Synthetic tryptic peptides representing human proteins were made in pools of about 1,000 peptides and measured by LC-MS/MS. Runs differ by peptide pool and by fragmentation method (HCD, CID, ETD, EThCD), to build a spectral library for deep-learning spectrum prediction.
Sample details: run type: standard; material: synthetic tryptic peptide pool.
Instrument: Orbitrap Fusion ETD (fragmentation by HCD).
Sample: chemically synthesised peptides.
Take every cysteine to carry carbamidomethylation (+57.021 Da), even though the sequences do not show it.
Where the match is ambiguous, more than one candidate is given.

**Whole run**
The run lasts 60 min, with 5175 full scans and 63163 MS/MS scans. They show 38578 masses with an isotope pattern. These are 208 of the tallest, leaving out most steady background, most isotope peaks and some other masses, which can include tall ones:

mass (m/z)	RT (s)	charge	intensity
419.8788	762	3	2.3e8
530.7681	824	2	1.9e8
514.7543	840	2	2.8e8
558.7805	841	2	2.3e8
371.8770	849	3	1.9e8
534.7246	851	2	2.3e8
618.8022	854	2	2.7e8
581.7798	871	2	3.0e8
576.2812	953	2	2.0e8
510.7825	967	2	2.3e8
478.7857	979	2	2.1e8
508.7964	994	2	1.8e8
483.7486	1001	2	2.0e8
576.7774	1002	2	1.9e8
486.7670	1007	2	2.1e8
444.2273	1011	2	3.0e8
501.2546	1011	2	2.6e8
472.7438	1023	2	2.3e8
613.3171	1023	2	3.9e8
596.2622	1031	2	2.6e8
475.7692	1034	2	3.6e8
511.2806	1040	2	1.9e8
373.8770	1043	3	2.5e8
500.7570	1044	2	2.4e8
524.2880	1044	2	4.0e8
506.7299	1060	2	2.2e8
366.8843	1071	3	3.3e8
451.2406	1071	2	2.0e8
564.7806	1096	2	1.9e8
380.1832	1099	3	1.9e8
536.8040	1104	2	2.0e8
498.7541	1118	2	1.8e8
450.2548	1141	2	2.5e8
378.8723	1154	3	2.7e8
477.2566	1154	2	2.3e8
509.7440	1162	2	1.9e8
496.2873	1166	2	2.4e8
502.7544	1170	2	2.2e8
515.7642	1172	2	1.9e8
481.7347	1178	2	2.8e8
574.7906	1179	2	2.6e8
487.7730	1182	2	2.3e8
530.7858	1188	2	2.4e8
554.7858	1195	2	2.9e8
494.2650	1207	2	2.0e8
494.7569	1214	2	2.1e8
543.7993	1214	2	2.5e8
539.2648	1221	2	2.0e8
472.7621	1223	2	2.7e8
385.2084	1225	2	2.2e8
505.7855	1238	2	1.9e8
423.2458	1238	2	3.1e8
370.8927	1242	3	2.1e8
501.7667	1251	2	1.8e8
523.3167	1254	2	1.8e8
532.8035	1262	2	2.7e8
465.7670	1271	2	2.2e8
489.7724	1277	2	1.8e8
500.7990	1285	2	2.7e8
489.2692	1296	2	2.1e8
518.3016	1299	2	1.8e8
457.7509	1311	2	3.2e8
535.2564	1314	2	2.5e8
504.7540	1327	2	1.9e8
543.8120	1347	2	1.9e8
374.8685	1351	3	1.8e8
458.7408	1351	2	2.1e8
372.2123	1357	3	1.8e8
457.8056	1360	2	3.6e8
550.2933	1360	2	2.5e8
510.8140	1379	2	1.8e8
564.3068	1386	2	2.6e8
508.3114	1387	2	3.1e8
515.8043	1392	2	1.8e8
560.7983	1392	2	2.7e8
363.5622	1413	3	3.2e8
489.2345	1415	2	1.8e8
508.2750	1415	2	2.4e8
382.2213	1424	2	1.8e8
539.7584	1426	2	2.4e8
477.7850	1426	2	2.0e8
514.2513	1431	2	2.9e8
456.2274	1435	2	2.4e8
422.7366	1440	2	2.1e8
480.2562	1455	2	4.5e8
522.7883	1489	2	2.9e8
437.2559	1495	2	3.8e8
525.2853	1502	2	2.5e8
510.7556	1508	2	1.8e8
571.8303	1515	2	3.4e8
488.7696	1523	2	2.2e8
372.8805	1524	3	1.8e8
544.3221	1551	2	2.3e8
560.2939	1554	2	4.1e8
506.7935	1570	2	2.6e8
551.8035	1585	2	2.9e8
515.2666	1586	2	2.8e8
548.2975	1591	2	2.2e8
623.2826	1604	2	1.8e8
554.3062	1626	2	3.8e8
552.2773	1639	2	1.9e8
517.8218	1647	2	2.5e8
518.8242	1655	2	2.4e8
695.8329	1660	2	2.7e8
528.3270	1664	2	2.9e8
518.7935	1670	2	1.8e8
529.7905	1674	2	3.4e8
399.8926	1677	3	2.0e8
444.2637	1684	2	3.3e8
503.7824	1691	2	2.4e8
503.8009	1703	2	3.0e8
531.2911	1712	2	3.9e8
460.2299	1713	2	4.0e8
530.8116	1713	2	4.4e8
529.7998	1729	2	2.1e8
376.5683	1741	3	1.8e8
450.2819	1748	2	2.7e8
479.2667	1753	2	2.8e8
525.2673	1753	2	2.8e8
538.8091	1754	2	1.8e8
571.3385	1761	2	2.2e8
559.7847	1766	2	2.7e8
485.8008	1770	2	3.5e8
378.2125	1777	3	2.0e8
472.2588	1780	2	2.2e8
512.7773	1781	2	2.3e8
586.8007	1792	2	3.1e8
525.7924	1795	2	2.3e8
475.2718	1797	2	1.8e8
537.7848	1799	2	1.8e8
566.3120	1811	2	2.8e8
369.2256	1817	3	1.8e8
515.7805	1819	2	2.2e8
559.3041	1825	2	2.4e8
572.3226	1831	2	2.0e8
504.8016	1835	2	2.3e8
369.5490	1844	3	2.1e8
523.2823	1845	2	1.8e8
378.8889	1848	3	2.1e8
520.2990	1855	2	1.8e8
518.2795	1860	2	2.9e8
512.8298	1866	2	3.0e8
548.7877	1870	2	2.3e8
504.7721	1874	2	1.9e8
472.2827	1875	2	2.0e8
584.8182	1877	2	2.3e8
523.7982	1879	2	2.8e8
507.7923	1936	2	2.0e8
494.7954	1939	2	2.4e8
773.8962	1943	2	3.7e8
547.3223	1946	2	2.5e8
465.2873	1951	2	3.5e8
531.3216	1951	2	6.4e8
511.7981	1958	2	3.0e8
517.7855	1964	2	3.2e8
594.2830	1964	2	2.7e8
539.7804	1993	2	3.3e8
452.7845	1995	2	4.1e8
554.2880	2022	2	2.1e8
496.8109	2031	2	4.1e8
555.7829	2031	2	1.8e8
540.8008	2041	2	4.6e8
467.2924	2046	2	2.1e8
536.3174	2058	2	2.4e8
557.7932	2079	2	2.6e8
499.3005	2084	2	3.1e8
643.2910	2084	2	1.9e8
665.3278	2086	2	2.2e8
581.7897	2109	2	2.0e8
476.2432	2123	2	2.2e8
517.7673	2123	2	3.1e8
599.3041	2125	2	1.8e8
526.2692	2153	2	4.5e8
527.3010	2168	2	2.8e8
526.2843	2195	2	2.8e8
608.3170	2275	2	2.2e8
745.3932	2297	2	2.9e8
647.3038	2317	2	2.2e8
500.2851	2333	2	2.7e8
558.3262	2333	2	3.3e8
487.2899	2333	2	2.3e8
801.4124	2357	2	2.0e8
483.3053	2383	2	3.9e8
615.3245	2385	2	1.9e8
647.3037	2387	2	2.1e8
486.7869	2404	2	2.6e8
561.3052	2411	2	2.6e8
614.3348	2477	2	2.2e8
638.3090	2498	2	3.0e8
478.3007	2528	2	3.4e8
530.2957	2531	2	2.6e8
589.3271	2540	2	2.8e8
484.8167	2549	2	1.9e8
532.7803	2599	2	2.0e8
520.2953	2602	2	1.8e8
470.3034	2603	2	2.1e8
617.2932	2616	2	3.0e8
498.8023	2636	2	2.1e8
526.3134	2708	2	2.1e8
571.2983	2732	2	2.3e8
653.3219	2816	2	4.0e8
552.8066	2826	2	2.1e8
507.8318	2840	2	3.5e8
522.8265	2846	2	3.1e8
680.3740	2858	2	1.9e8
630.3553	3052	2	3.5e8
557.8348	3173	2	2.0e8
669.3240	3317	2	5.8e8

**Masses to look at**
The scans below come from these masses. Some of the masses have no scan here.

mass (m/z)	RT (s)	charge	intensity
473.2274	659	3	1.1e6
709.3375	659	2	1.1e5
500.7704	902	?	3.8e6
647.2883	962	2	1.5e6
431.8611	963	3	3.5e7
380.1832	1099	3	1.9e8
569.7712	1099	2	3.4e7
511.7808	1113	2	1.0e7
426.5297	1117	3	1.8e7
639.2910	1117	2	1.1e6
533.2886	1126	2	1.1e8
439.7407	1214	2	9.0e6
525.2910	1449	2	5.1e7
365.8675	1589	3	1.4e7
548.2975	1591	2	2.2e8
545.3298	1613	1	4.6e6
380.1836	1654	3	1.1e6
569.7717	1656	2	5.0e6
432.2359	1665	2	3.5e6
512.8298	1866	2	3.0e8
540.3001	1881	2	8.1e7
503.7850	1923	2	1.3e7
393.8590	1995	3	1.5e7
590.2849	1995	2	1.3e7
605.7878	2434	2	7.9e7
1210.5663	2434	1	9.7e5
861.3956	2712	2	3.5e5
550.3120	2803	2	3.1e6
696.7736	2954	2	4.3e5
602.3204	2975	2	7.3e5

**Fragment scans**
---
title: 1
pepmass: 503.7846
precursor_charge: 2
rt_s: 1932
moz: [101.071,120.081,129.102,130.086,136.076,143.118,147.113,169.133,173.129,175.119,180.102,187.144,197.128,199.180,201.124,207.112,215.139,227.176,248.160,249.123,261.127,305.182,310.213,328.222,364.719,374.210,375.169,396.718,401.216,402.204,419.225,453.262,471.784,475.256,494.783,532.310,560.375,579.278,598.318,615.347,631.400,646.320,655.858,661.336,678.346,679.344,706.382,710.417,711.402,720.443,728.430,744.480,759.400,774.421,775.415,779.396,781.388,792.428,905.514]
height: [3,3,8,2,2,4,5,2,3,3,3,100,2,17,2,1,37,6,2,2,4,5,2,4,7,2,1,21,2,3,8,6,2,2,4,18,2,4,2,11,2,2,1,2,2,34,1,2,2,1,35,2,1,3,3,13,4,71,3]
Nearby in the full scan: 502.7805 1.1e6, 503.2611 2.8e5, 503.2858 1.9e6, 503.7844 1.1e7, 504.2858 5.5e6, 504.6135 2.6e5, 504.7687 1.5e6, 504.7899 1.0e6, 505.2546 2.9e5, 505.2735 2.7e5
Suggested sequence: TLLM[+15.9949]LNGTK (confidence 0.99)
Labelled peaks:
mz,ion
129.102,y1-18
130.086,y1-17
147.113,y1
187.144,a2
197.128,b2-18
199.180,internal LL-28
215.139,b2
227.176,internal LL
248.160,y2
261.127,internal LM[+15.9949]
305.182,y3
310.213,b3-18
328.222,b3
364.719,y7-64^2
374.210,internal LLM[+15.9949]
375.169,internal M[+15.9949]LN
396.718,y7^2
401.216,y4-18
419.225,y4
453.262,y8^2
471.784,p-64^2
475.256,b4
494.783,p-18^2
532.310,y5
615.347,y6-64
661.336,y6-18
679.344,y6
728.430,y7-64
759.400,b7
774.421,y7-18
775.415,y7-18 iso1
792.428,y7
905.514,y8

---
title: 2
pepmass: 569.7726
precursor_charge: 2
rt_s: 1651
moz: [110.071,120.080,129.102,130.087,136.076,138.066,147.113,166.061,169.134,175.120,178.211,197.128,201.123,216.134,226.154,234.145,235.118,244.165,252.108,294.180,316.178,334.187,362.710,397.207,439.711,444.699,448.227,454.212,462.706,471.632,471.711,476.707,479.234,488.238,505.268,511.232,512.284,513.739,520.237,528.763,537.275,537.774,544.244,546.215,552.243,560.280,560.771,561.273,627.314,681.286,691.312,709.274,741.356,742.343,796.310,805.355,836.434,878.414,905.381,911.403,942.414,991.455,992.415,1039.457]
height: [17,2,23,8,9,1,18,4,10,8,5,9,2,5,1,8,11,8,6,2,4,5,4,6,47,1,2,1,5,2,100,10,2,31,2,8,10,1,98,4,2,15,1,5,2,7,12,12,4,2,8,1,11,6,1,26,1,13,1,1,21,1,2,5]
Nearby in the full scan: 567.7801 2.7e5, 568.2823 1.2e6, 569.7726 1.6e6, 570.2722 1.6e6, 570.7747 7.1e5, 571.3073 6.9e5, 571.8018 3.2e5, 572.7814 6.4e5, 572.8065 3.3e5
Suggested sequence: VPHNFM[+15.9949]YSK (confidence 0.99)
Labelled peaks:
mz,ion
110.071,immonium H
120.080,immonium F
129.102,y1-18
130.087,y1-17
136.076,immonium Y
147.113,y1
169.134,a2
197.128,b2
216.134,y2-18
234.145,y2
235.118,internal PH
252.108,internal HN
316.178,b3-18
334.187,b3
397.207,y3
439.711,y7-64^2
448.227,b4
462.706,y7-18^2
471.711,y7^2
488.238,y8-64^2
511.232,y8-18^2
520.237,y8^2
537.774,p-64^2
544.244,y4
546.215,internal HNFM[+15.9949]
560.771,p-18^2
561.273,p-18^2 iso1
627.314,y5-64
691.312,y5
741.356,y6-64
805.355,y6
878.414,y7-64
942.414,y7
1039.457,y8

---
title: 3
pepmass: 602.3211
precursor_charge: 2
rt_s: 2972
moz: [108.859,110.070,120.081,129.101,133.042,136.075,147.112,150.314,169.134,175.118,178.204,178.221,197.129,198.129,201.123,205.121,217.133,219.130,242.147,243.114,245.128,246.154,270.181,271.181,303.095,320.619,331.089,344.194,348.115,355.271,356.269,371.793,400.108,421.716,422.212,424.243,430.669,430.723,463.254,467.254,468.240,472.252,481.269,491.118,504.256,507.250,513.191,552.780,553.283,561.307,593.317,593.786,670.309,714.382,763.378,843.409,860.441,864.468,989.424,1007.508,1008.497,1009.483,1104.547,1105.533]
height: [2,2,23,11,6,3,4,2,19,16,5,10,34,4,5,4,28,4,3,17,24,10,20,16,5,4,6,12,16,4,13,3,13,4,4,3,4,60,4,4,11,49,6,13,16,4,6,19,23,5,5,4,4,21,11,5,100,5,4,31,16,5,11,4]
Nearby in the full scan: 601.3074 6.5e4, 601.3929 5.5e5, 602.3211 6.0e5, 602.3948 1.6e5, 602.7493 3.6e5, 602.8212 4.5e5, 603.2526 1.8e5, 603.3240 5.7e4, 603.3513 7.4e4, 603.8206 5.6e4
Suggested sequence: no reliable match

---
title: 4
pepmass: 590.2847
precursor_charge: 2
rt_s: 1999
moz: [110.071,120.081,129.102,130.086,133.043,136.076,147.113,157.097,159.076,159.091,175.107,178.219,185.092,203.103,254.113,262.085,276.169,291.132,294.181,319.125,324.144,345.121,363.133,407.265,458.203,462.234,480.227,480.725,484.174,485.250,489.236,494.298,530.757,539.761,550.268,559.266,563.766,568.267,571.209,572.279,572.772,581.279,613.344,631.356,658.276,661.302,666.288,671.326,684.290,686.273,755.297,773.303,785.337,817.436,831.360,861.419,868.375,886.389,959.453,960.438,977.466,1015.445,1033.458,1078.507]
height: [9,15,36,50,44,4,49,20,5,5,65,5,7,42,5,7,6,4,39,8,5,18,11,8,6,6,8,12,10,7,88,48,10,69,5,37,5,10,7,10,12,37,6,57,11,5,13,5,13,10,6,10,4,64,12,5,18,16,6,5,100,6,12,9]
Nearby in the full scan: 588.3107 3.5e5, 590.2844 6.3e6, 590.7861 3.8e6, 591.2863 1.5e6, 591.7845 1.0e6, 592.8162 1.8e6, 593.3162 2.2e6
Suggested sequence: TTCWHSLFK (confidence 0.99)
Labelled peaks:
mz,ion
110.071,immonium H
120.081,immonium F
129.102,y1-18
130.086,y1-17
133.043,immonium C(cam)
147.113,y1
159.091,immonium W
175.107,a2
185.092,b2-18
203.103,b2
262.085,internal TC
276.169,y2-18
294.181,y2
324.144,internal WH
345.121,b3-18
363.133,b3
407.265,y3
480.227,y7-18^2
480.725,y7-17^2
484.174,internal CWH
485.250,internal HSLF
489.236,y7^2
494.298,y4
530.757,y8-18^2
539.761,y8^2
571.209,internal CWHS
581.279,p-18^2
613.344,y5-18
631.356,y5
658.276,a5
686.273,b5
755.297,b6-18
773.303,b6
817.436,y6
868.375,b7-18
886.389,b7
959.453,y7-18
960.438,y7-17
977.466,y7
1015.445,b8-18
1033.458,b8
1078.507,y8

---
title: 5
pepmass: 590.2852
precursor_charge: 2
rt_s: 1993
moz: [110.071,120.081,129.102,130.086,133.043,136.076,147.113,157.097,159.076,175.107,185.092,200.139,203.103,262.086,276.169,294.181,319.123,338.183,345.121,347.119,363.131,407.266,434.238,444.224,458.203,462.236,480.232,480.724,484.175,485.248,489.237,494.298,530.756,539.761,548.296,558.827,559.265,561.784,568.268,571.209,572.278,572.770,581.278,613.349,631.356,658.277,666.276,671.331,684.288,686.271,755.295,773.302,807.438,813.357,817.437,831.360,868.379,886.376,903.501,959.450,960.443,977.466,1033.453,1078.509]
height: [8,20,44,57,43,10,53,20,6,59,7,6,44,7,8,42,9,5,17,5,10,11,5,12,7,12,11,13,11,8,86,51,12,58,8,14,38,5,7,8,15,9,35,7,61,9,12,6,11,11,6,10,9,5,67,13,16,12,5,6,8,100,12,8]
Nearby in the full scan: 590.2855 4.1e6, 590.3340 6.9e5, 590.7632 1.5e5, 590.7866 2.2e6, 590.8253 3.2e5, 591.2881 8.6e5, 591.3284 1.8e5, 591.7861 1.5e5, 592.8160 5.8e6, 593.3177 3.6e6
Same precursor as scan 4 and at about the same time. The peaks in common include that scan's y3, y4, y5, y6, y7, y7^2, y8 and y8^2.
Suggested sequence: TTCWHSLFK (confidence 0.99)
Labelled peaks:
mz,ion
110.071,immonium H
120.081,immonium F
129.102,y1-18
130.086,y1-17
133.043,immonium C(cam)
147.113,y1
175.107,a2
185.092,b2-18
203.103,b2
262.086,internal TC
276.169,y2-18
294.181,y2
319.123,internal CW-28
338.183,internal HSL
345.121,b3-18
347.119,internal CW
363.131,b3
407.266,y3
480.232,y7-18^2
480.724,y7-17^2
484.175,internal CWH
485.248,internal HSLF
489.237,y7^2
494.298,y4
530.756,y8-18^2
539.761,y8^2
571.209,internal CWHS
581.278,p-18^2
613.349,y5-18
631.356,y5
658.277,a5
686.271,b5
755.295,b6-18
773.302,b6
817.437,y6
868.379,b7-18
959.450,y7-18
960.443,y7-17
977.466,y7
1033.453,b8
1078.509,y8

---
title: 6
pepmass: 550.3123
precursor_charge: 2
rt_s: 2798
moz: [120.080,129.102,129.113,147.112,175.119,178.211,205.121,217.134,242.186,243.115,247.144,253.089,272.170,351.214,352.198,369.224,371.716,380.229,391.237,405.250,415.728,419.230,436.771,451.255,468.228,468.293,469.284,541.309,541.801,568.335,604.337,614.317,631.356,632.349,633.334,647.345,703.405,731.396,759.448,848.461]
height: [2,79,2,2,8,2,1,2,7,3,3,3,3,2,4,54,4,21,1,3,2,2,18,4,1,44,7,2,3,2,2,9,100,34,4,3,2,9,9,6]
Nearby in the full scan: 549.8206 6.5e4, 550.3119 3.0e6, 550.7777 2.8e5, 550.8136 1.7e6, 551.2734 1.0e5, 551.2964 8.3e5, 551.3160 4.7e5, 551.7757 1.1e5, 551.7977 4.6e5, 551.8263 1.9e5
Suggested sequence: no peptide assigned

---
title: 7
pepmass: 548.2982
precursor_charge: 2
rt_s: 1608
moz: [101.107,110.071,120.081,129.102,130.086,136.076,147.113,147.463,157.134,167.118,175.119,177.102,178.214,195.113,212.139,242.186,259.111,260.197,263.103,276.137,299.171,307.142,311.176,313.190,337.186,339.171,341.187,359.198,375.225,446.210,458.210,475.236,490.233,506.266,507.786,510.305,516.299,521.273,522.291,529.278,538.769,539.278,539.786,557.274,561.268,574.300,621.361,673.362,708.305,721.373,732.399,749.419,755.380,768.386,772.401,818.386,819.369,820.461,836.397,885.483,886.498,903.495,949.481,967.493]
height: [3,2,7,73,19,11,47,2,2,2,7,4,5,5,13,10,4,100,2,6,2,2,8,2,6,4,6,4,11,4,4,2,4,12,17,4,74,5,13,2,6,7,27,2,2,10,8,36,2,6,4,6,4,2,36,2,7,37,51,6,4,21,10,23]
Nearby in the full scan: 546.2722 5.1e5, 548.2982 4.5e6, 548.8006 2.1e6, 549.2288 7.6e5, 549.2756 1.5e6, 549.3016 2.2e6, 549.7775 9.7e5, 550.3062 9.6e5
Suggested sequence: KM[+15.9949]AQVFDLK (confidence 0.99)
Labelled peaks:
mz,ion
101.107,a1
120.081,immonium F
129.102,y1-18
130.086,y1-17
147.113,y1
212.139,b2-64
242.186,y2-18
259.111,b2-17
260.197,y2
263.103,internal FD
276.137,b2
299.171,internal AQV
375.225,y3
446.210,internal M[+15.9949]AQV
458.210,b4-17
475.236,b4
490.233,internal QVFD
510.305,b5-64
516.299,p-64^2
522.291,y4
539.786,p-17^2
557.274,b5-17
574.300,b5
621.361,y5
721.373,b6
732.399,y6-17
749.419,y6
772.401,b7-64
818.386,b7-18
819.369,b7-17
820.461,y7
836.397,b7
885.483,b8-64
886.498,b8-64 iso1
903.495,y8-64
949.481,b8
967.493,y8

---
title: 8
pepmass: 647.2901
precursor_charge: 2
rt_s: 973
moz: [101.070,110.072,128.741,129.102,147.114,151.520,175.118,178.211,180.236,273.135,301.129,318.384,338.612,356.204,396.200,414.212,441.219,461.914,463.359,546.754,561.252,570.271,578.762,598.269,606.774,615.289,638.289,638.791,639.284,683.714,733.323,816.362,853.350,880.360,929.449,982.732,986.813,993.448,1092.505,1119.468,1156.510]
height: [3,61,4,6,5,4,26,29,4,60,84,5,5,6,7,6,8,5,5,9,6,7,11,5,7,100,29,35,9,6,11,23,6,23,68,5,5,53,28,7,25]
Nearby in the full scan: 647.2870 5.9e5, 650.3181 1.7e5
Suggested sequence: HYLM[+15.9949]YEHER (confidence 0.99)
Labelled peaks:
mz,ion
110.072,immonium H
175.118,y1
273.135,a2
301.129,b2
396.200,b3-18
414.212,b3
441.219,y3
546.754,y8-64^2
561.252,b4
570.271,y4
578.762,y8^2
615.289,p-64^2
638.289,p-18^2
638.791,p-18^2 iso1
639.284,p-18^2 iso2
733.323,y5
816.362,y6-64
853.350,b6
880.360,y6
929.449,y7-64
993.448,y7
1092.505,y8-64
1119.468,b8
1156.510,y8

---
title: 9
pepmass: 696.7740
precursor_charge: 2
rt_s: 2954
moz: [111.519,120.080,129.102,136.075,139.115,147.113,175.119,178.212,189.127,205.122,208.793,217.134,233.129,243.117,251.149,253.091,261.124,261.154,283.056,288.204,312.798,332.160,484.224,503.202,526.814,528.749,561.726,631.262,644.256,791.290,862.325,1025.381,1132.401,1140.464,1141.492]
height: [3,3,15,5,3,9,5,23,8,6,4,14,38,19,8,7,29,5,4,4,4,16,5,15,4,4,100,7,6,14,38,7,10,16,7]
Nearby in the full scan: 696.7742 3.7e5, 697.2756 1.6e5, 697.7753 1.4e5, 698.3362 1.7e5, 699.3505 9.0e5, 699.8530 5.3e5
Suggested sequence: unknown

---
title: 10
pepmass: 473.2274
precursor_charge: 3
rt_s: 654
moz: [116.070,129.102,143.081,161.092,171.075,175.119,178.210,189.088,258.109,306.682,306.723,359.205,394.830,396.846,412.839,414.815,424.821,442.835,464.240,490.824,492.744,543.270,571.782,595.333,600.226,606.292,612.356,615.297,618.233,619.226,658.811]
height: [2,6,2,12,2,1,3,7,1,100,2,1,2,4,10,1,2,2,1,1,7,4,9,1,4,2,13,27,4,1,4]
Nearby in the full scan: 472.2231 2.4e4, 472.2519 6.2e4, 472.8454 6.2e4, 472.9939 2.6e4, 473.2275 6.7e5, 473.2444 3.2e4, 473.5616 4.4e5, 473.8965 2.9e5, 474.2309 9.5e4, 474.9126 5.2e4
Suggested sequence: TSSGTGAEDPRPSR (confidence 0.99)
Labelled peaks:
mz,ion
161.092,a2
171.075,b2-18
175.119,y1
189.088,b2
258.109,b3-18
306.682,y5^2
359.205,y3
464.240,y8^2
492.744,y9^2
543.270,y10^2
571.782,y11^2
595.333,y5-17
606.292,y12-18^2
612.356,y5
615.297,y12^2
658.811,y13^2

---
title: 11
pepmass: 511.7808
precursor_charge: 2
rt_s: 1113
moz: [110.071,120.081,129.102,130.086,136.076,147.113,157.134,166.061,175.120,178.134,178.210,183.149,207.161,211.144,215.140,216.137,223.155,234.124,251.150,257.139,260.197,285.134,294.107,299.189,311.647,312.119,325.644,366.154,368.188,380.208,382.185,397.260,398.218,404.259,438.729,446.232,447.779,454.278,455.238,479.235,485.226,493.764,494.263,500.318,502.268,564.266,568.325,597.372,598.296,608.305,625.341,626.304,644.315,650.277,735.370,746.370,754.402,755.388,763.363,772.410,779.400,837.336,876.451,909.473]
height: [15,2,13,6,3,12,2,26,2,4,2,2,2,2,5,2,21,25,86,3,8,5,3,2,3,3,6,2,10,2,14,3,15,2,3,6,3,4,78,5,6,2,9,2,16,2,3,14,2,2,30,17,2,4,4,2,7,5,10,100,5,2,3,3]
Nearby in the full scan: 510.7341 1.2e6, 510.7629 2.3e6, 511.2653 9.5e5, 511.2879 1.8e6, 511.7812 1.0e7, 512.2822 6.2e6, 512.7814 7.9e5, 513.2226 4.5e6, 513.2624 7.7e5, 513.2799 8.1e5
Suggested sequence: LHFGNGHLK (confidence 0.99)
Labelled peaks:
mz,ion
110.071,immonium H
120.081,immonium F
129.102,y1-18
130.086,y1-17
147.113,y1
223.155,a2
251.150,b2
257.139,internal HF-28
260.197,y2
285.134,internal HF
366.154,internal GNGH
380.208,b3-18
382.185,b7^2
397.260,y3
398.218,b3
438.729,b8^2
454.278,y4
455.238,b4
568.325,y5
625.341,y6
626.304,b6
735.370,a7
755.388,y7-17
763.363,b7
772.410,y7
876.451,b8
909.473,y8

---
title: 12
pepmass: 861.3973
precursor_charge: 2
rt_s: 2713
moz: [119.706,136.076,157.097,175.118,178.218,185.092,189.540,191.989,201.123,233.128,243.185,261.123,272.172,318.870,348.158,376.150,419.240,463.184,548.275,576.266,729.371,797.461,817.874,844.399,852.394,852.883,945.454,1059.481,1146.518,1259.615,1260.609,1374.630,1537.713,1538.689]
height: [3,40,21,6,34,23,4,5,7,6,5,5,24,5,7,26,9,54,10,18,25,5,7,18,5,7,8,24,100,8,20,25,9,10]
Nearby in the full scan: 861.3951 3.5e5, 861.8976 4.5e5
Suggested sequence: SPYDISNTDYFFPR (confidence 0.99)
Labelled peaks:
mz,ion
136.076,immonium Y
157.097,a2
175.118,y1
185.092,b2
201.123,internal IS
233.128,internal PY-28
261.123,internal PY
272.172,y2
348.158,b3
376.150,internal PYD
419.240,y3
463.184,b4
548.275,a5
576.266,b5
729.371,y5
817.874,y13^2
844.399,y6
852.394,p-18^2
852.883,p-17^2
945.454,y7
1059.481,y8
1146.518,y9
1259.615,y10
1374.630,y11
1537.713,y12

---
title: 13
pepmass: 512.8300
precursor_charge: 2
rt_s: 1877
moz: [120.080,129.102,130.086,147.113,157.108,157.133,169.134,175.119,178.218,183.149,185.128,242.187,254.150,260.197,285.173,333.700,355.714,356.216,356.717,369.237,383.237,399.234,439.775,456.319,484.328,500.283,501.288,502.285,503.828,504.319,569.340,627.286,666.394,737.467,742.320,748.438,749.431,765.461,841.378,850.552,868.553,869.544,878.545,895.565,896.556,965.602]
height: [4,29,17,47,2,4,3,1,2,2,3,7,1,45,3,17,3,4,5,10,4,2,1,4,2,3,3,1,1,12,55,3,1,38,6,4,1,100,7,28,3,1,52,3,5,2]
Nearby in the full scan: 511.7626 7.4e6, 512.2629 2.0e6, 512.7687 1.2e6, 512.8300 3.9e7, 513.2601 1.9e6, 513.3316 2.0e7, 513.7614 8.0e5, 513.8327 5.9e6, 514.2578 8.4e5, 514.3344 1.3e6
Suggested sequence: RELLGPVLK (confidence 0.99)
Labelled peaks:
mz,ion
129.102,y1-18
130.086,y1-17
147.113,y1
242.187,y2-18
254.150,internal GPV
260.197,y2
285.173,b5^2
333.700,b6^2
356.216,internal ELL
383.237,b7^2
399.234,b3
439.775,b8^2
456.319,y4
503.828,p-18^2
504.319,p-17^2
569.340,b5
666.394,b6
737.467,a7
748.438,b7-17
749.431,b7-17 iso1
765.461,b7
850.552,a8
868.553,y8
869.544,y8 iso1
878.545,b8

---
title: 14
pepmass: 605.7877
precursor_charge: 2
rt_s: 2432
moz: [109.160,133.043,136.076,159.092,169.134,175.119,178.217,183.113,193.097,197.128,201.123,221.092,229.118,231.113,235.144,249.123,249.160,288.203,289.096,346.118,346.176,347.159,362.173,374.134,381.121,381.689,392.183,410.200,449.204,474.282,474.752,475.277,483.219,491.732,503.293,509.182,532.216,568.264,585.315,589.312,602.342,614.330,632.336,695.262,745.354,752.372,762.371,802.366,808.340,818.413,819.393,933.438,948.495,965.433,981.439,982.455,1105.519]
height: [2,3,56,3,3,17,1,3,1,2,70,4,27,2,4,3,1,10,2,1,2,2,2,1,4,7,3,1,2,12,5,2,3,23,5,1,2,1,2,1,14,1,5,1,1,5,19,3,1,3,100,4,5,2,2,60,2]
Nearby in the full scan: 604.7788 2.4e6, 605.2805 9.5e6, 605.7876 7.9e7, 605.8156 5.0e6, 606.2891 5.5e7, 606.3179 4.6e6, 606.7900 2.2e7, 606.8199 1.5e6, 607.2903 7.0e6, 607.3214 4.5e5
Suggested sequence: DLYGCQWLR (confidence 0.99)
Labelled peaks:
mz,ion
133.043,immonium C(cam)
136.076,immonium Y
159.092,immonium W
175.119,y1
193.097,internal YG-28
201.123,a2
221.092,internal YG
229.118,b2
288.203,y2
289.096,internal CQ
346.118,internal GCQ
381.121,internal YGC
381.689,y5^2
392.183,b3
410.200,y6^2
449.204,b4
474.282,y3
475.277,y3 iso1
483.219,y7-17^2
491.732,y7^2
509.182,internal YGCQ
585.315,y4-17
602.342,y4
762.371,y5
802.366,y6-17
819.393,y6
965.433,y7-17
982.455,y7
Probable second peptide in the scan: EFDWESQLR (2+, m/z 605.28): y4 503.293, y5 632.336, y6 818.413, y7 933.438

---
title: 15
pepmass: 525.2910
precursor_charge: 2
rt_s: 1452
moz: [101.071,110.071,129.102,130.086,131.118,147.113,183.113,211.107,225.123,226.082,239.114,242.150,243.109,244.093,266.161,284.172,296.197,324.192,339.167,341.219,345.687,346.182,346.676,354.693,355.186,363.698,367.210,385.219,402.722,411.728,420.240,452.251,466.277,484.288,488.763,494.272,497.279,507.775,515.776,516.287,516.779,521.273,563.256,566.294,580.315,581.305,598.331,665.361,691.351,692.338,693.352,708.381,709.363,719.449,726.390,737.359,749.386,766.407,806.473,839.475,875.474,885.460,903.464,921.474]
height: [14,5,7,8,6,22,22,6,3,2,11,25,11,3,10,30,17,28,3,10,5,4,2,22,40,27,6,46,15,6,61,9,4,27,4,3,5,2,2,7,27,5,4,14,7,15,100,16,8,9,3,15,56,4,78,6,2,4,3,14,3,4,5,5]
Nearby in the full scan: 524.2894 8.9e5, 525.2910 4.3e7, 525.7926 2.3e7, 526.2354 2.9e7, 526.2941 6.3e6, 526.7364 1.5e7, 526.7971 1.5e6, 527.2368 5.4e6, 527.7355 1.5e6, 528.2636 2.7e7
Suggested sequence: [-17.0265]-QVIQNVTHK (confidence 0.99)
Labelled peaks:
mz,ion
101.071,immonium Q
110.071,immonium H
129.102,y1-18
130.086,y1-17
147.113,y1
183.113,a2
211.107,b2
239.114,internal TH
242.150,internal IQ
243.109,internal QN
266.161,y2-18
284.172,y2
296.197,a3
324.192,b3
341.219,internal VIQ
354.693,y6-18^2
355.186,y6-17^2
363.698,y6^2
367.210,y3-18
385.219,y3
411.728,y7-17^2
420.240,y7^2
452.251,b4
466.277,y4-18
484.288,y4
516.287,p-18^2
516.779,p-17^2
566.294,b5
580.315,y5-18
581.305,y5-17
598.331,y5
665.361,b6
708.381,y6-18
709.363,y6-17
726.390,y6
749.386,b7-17
766.407,b7
839.475,y7
875.474,a8
885.460,b8-18
903.464,b8

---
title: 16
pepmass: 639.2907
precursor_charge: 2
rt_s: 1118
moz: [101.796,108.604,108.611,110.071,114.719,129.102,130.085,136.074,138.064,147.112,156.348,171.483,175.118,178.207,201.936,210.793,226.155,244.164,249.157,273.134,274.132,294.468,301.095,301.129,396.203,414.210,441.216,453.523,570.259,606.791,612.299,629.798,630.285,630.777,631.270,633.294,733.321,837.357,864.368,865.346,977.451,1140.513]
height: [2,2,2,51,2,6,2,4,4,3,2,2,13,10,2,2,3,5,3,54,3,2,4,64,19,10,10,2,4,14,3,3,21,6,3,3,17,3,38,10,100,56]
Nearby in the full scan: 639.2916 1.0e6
Relative to scan 8, this peptide measures about 16.00 Da lighter. Recurring here: that scan's b2, b3, y1, y3, y4 and y5. Shifted by that mass: scan 8's b6 to 837.357, y6 to 864.368, y7 to 977.451, y8 to 1140.513.
Suggested sequence: HYLMYEHER (confidence 0.99)
Labelled peaks:
mz,ion
110.071,immonium H
136.074,immonium Y
175.118,y1
273.134,b4^2
301.129,b2
396.203,b3-18
414.210,b3
441.216,y3
570.259,y4
630.285,p-18^2
630.777,p-17^2
631.270,p-17^2 iso1
733.321,y5
837.357,b6
864.368,y6
977.451,y7
1140.513,y8

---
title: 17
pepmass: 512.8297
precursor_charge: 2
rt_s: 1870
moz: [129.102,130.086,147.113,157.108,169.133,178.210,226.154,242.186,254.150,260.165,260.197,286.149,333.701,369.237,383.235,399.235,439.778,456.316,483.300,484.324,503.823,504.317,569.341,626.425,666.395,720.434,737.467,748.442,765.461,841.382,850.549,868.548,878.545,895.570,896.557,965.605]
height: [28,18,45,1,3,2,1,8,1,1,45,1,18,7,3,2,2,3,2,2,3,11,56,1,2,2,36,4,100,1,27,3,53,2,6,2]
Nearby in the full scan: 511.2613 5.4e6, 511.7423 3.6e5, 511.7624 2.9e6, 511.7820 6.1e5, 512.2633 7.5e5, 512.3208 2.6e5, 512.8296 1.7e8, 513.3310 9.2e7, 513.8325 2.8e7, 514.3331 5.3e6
The same precursor as scan 13 and at about the same time. Recurring here: scan 13's b7, b7^2, b8, b8^2, y1, y2, y4 and y8.
Suggested sequence: RELLGPVLK (confidence 0.99)
Labelled peaks:
mz,ion
129.102,y1-18
130.086,y1-17
147.113,y1
242.186,y2-18
254.150,internal GPV
260.197,y2
286.149,b2
333.701,b6^2
383.235,b7^2
399.235,b3
439.778,b8^2
456.316,y4
503.823,p-18^2
504.317,p-17^2
569.341,b5
626.425,y6
666.395,b6
737.467,a7
748.442,b7-17
765.461,b7
850.549,a8
868.548,y8
878.545,b8

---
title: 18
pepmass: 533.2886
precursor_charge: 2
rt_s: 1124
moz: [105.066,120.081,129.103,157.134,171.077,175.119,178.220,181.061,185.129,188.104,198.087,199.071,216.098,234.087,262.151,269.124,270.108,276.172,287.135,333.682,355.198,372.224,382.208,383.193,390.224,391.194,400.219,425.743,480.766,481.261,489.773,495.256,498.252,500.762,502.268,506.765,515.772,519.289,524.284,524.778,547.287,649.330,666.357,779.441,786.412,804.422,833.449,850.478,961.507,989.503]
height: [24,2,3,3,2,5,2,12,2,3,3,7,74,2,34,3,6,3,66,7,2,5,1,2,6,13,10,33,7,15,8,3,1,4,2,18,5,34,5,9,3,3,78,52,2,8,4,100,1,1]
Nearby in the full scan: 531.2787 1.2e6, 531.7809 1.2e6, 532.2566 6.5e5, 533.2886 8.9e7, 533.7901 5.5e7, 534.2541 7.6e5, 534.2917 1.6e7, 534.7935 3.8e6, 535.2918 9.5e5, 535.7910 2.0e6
Suggested sequence: SQALFKESR (confidence 0.99)
Labelled peaks:
mz,ion
120.081,immonium F
157.134,internal AL-28
175.119,y1
185.129,internal AL
188.104,a2
198.087,b2-18
199.071,b2-17
216.098,b2
262.151,y2
269.124,b3-18
270.108,b3-17
276.172,internal FK
287.135,b3
333.682,y5^2
372.224,a4
382.208,b4-18
383.193,b4-17
390.224,y6^2
391.194,y3
400.219,b4
425.743,y7^2
480.766,y8-18^2
481.261,y8-17^2
489.773,y8^2
519.289,y4
524.284,p-18^2
524.778,p-17^2
547.287,b5
649.330,y5-17
666.357,y5
779.441,y6
786.412,b7-18
804.422,b7
833.449,y7-17
850.478,y7
961.507,y8-17

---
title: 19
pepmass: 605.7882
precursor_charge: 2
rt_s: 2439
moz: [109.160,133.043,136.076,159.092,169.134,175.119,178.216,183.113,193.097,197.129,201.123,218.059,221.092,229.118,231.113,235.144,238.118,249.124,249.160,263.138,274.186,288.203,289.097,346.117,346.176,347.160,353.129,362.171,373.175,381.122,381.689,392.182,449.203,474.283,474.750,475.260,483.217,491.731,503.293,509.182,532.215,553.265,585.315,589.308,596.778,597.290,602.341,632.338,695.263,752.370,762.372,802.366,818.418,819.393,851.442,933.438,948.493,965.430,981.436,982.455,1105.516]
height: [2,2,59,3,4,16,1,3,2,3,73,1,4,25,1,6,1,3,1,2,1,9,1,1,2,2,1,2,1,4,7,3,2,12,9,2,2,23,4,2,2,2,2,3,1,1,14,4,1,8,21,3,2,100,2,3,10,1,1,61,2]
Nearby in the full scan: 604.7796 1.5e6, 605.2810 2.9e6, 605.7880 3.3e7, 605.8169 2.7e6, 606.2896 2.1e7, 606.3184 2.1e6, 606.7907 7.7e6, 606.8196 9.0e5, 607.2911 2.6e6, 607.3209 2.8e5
Same precursor as scan 14 and at about the same time. Recurring here: that scan's y2, y3, y4, y5, y5^2, y6, y7 and y7^2.
Suggested sequence: DLYGCQWLR (confidence 0.99)
Labelled peaks:
mz,ion
133.043,immonium C(cam)
136.076,immonium Y
159.092,immonium W
175.119,y1
193.097,internal YG-28
201.123,a2
218.059,internal GC
221.092,internal YG
229.118,b2
288.203,y2
289.097,internal CQ
346.117,internal GCQ
373.175,y5-17^2
381.122,internal YGC
381.689,y5^2
392.182,b3
449.203,b4
474.283,y3
483.217,y7-17^2
491.731,y7^2
509.182,internal YGCQ
585.315,y4-17
596.778,p-18^2
602.341,y4
762.372,y5
802.366,y6-17
819.393,y6
965.430,y7-17
982.455,y7
Probable second peptide in the scan: EFDWESQLR (2+, m/z 605.28): y4 503.293, y5 632.338, y6 818.418, y7 933.438

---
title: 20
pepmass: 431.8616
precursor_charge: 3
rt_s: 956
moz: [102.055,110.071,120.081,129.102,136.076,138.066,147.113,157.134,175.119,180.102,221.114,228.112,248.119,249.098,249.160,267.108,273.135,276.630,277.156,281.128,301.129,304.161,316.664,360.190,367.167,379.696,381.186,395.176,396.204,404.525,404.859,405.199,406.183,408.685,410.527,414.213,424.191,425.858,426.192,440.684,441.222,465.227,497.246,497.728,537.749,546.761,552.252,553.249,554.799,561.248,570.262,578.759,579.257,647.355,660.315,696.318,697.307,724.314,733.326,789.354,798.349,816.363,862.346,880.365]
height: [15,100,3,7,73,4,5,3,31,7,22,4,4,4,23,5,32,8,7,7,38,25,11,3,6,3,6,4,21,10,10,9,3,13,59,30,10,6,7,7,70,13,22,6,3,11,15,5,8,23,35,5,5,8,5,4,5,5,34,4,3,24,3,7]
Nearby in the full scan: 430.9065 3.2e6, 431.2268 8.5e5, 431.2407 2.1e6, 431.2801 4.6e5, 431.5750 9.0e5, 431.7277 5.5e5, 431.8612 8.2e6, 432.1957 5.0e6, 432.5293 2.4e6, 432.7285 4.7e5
The same neutral mass as scan 8, in a different charge state and at about the same time. Shared peaks include scan 8's b3, b4, y1, y3, y4, y5, y6 and y8^2.
Suggested sequence: HYLM[+15.9949]YEHER (confidence 0.99)
Labelled peaks:
mz,ion
102.055,immonium E
110.071,immonium H
136.076,immonium Y
175.119,y1
221.114,y3^2
249.098,internal EH-18
249.160,internal YL-28
267.108,internal EH
273.135,a2
276.630,y4-18^2
277.156,internal YL
281.128,b4^2
301.129,b2
304.161,y2
367.167,y5^2
396.204,b3-18
408.685,y6-64^2
410.527,p-64^3
414.213,b3
424.191,y3-17
425.858,p-18^3
426.192,p-18^3 iso1
440.684,y6^2
441.222,y3
497.246,b4-64
546.761,y8-64^2
552.252,y4-18
553.249,y4-18 iso1
561.248,b4
570.262,y4
578.759,y8^2
579.257,y8^2 iso1
660.315,b5-64
696.318,a5
724.314,b5
733.326,y5
789.354,b6-64
816.363,y6-64
862.346,y6-18
880.365,y6

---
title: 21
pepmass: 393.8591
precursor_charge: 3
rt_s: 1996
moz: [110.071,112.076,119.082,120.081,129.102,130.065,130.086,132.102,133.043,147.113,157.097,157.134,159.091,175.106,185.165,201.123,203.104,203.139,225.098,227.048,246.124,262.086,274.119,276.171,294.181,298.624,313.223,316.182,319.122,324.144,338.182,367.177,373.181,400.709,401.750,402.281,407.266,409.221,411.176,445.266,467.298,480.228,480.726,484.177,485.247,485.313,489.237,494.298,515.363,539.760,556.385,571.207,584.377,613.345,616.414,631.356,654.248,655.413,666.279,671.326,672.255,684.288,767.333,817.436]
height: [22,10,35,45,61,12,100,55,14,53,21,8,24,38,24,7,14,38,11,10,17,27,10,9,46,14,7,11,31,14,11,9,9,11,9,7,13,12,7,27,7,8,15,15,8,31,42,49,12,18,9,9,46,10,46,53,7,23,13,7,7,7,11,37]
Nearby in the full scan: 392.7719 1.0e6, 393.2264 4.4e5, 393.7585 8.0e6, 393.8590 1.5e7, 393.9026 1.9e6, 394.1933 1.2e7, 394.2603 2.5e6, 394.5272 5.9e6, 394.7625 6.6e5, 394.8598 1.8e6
Same neutral mass as scan 5, in a different charge state and at about the same time. The peaks in common include scan 5's y1, y2, y3, y4, y5, y6, y7^2 and y8^2.
Suggested sequence: TTCWHSLFK (confidence 0.99)
Labelled peaks:
mz,ion
110.071,immonium H
120.081,immonium F
129.102,y1-18
130.086,y1-17
133.043,immonium C(cam)
147.113,y1
159.091,immonium W
175.106,a2
201.123,internal SL
203.104,b2
225.098,internal HS
262.086,internal TC
276.171,y2-18
294.181,y2
316.182,y5^2
324.144,internal WH
338.182,internal HSL
400.709,y6-17^2
407.266,y3
409.221,y6^2
411.176,internal WHS
480.228,y7-18^2
480.726,y7-17^2
484.177,internal CWH
485.247,internal HSLF
489.237,y7^2
494.298,y4
539.760,y8^2
571.207,internal CWHS
613.345,y5-18
631.356,y5
817.436,y6

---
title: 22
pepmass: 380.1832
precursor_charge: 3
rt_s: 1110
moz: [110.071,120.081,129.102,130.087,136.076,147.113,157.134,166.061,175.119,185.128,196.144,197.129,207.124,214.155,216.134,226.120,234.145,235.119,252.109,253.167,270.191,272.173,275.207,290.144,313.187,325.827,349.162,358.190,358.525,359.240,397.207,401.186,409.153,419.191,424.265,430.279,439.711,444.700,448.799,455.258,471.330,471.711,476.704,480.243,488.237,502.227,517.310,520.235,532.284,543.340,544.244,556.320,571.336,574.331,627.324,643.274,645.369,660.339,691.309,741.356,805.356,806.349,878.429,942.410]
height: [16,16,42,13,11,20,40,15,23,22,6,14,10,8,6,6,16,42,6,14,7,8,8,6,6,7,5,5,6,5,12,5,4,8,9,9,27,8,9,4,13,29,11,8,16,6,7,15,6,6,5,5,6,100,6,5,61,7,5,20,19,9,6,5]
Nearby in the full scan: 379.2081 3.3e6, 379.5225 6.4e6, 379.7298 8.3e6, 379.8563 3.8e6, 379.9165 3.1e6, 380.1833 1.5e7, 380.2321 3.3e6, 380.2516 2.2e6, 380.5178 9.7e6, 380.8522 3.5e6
Same neutral mass as scan 2, at another charge, but 9 min earlier. Shared peaks include scan 2's y2, y3, y4, y5, y6, y7, y7^2 and y8^2.
Suggested sequence: VPHNFM[+15.9949]YSK (confidence 0.99)
Labelled peaks:
mz,ion
110.071,immonium H
120.081,immonium F
129.102,y1-18
130.087,y1-17
136.076,immonium Y
147.113,y1
197.129,b2
216.134,y2-18
234.145,y2
349.162,internal PHN
397.207,y3
409.153,internal NFM[+15.9949]
439.711,y7-64^2
471.711,y7^2
480.243,y4-64
488.237,y8-64^2
520.235,y8^2
544.244,y4
643.274,internal PHNFM[+15.9949]
691.309,y5
741.356,y6-64
805.356,y6
806.349,y6 iso1
942.410,y7

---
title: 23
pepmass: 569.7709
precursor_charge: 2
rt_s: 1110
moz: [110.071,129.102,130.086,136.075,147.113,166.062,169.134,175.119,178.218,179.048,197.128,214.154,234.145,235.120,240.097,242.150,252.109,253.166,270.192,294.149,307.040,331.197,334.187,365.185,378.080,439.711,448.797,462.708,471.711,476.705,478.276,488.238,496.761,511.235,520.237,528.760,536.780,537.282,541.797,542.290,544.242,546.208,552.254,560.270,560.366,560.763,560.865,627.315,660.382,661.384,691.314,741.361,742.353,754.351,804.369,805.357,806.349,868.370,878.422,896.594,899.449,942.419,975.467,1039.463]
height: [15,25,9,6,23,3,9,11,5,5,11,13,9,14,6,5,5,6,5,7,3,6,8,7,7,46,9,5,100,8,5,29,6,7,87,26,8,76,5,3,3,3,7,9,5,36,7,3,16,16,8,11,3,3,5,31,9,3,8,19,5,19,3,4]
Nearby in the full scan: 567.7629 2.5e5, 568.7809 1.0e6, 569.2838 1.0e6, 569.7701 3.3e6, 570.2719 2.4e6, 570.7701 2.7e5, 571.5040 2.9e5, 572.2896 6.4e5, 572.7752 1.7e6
Same neutral mass as scan 22, at another charge and at about the same time. Shared peaks include that scan's y1, y2, y4, y5, y6, y7, y7^2 and y8^2.
Suggested sequence: VPHNFM[+15.9949]YSK (confidence 0.99)
Labelled peaks:
mz,ion
110.071,immonium H
129.102,y1-18
130.086,y1-17
136.075,immonium Y
147.113,y1
169.134,a2
197.128,b2
234.145,y2
235.120,internal PH
252.109,internal HN
334.187,b3
439.711,y7-64^2
462.708,y7-18^2
471.711,y7^2
488.238,y8-64^2
511.235,y8-18^2
520.237,y8^2
544.242,y4
546.208,internal HNFM[+15.9949]
560.763,p-18^2
627.315,y5-64
691.314,y5
741.361,y6-64
742.353,y6-64 iso1
805.357,y6
806.349,y6 iso1
878.422,y7-64
942.419,y7
975.467,y8-64
1039.463,y8

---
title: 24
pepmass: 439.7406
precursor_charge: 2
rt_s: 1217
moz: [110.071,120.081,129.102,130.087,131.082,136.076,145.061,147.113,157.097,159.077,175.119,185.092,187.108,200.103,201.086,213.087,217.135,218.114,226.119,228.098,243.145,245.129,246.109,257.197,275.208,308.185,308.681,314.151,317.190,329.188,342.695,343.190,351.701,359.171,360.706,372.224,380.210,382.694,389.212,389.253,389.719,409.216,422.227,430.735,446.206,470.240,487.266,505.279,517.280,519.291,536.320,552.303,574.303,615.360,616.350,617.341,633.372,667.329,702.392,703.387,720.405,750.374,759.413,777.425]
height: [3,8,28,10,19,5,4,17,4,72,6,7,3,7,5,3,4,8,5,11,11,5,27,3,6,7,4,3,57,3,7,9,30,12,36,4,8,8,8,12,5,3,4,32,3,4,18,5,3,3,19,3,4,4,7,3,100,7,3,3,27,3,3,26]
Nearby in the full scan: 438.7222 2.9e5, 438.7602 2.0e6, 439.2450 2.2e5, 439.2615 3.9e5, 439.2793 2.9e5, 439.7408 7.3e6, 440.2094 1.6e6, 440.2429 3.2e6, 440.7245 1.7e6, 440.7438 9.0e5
Suggested sequence: TGSPFNKK (confidence 0.99)
Labelled peaks:
mz,ion
120.081,immonium F
129.102,y1-18
130.087,y1-17
131.082,a2
145.061,internal GS
147.113,y1
157.097,internal SP-28
159.077,b2
185.092,internal SP
217.135,internal PF-28
218.114,a3
228.098,b3-18
243.145,internal NK
245.129,internal PF
246.109,b3
257.197,y2-18
275.208,y2
317.190,y5^2
351.701,y6-18^2
359.171,internal PFN
360.706,y6^2
372.224,y3-17
380.210,y7-18^2
389.212,y7^2
389.253,y3
389.719,y7^2 iso1
430.735,p-18^2
446.206,internal SPFN
487.266,internal PFNK
519.291,y4-17
536.320,y4
616.350,y5-17
633.372,y5
702.392,y6-18
703.387,y6-18 iso1
720.405,y6
759.413,y7-18
777.425,y7

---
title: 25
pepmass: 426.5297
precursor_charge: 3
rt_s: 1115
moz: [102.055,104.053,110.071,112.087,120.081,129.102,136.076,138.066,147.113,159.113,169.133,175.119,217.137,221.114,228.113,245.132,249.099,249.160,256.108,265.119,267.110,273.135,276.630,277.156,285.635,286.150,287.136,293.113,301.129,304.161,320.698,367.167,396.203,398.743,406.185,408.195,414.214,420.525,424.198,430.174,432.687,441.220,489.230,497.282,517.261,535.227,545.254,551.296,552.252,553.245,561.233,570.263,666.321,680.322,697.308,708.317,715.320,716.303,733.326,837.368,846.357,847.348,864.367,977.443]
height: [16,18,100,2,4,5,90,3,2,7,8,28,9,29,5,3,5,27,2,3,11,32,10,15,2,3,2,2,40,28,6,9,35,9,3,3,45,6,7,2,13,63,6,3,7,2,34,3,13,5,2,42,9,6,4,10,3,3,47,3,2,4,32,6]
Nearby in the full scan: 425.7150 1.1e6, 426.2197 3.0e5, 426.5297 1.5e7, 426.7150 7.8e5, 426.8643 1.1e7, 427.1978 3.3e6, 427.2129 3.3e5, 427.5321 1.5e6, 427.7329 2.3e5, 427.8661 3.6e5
The same neutral mass as scan 16, at another charge and at about the same time. Recurring here: scan 16's b2, b3, y1, y3, y4, y5, y6 and y7.
Suggested sequence: HYLMYEHER (confidence 0.99)
Labelled peaks:
mz,ion
102.055,immonium E
104.053,immonium M
110.071,immonium H
112.087,immonium R-17
136.076,immonium Y
175.119,y1
217.137,internal LM-28
221.114,y3^2
245.132,internal LM
249.099,internal EH-18
249.160,internal YL-28
265.119,internal YE-28
267.110,internal EH
276.630,y4-18^2
277.156,internal YL
285.635,y4^2
286.150,y2-18
287.136,y2-17
293.113,internal YE
301.129,b2
304.161,y2
367.167,y5^2
396.203,b3-18
408.195,internal YLM
414.214,b3
420.525,p-18^3
424.198,y3-17
430.174,internal YEH
432.687,y6^2
441.220,y3
489.230,y7^2
517.261,a4
545.254,b4
552.252,y4-18
570.263,y4
680.322,a5
708.317,b5
715.320,y5-18
716.303,y5-17
733.326,y5
846.357,y6-18
847.348,y6-17
864.367,y6
977.443,y7

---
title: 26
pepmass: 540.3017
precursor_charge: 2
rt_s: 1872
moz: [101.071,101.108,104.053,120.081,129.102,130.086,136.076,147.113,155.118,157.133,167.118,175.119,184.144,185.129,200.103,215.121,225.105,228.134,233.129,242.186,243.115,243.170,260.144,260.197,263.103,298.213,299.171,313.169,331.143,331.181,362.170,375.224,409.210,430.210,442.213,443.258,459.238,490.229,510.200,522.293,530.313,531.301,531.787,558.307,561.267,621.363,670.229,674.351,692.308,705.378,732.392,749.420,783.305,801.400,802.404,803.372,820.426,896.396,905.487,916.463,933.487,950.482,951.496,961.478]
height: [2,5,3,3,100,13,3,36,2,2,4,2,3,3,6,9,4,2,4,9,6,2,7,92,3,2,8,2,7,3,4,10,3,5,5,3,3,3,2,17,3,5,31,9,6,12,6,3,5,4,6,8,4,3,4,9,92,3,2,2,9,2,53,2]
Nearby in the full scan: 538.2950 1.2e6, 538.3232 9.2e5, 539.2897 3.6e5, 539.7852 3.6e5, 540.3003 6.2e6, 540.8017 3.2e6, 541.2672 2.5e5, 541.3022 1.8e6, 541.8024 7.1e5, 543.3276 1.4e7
Against scan 7, this peptide measures about 15.99 Da lighter. Shared peaks include that scan's y1, y2, y3, y4, y5 and y6. Moved by the same mass: scan 7's b2 to 260.144, b4 to 459.238, b5 to 558.307, b6 to 705.378, b8 to 933.487.
Suggested sequence: KMAQVFDLK (confidence 0.99)
Labelled peaks:
mz,ion
101.071,immonium Q
101.108,a1
104.053,immonium M
120.081,immonium F
129.102,y1-18
130.086,y1-17
147.113,y1
200.103,internal AQ
228.134,internal QV
242.186,y2-18
243.115,b2-17
243.170,y2-17
260.144,b2
260.197,y2
263.103,internal FD
299.171,internal AQV
313.169,b3-18
331.143,internal MAQ
331.181,b3
362.170,internal VFD
375.224,y3
430.210,internal MAQV
442.213,b4-17
459.238,b4
490.229,internal QVFD
522.293,y4
530.313,a5
531.301,p-18^2
531.787,p-17^2
558.307,b5
621.363,y5
705.378,b6
732.392,y6-17
749.420,y6
803.372,b7-17
905.487,a8
916.463,b8-17
933.487,b8
951.496,y8

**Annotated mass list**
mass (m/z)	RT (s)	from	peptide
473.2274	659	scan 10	TSSGTGAEDPRPSR
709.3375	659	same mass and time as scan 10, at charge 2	TSSGTGAEDPRPSR
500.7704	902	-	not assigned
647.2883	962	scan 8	HYLM[+15.9949]YEHER
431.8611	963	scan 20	HYLM[+15.9949]YEHER
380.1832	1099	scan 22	VPHNFM[+15.9949]YSK
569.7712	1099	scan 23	VPHNFM[+15.9949]YSK
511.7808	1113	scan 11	LHFGNGHLK
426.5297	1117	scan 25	HYLMYEHER
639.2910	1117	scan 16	HYLMYEHER
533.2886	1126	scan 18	SQALFKESR
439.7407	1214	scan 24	TGSPFNKK
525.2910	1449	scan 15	[-17.0265]-QVIQNVTHK
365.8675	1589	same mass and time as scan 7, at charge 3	KM[+15.9949]AQVFDLK
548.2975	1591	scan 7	KM[+15.9949]AQVFDLK
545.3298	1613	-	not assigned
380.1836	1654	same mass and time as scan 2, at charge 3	VPHNFM[+15.9949]YSK
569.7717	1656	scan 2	VPHNFM[+15.9949]YSK
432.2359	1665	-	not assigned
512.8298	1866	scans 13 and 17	RELLGPVLK
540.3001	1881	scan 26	KMAQVFDLK
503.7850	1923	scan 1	TLLM[+15.9949]LNGTK
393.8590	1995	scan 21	TTCWHSLFK
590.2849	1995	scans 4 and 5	TTCWHSLFK
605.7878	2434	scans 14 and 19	DLYGCQWLR
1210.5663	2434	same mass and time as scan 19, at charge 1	DLYGCQWLR
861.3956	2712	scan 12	SPYDISNTDYFFPR
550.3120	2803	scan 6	not assigned
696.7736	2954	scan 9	not assigned
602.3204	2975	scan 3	not assigned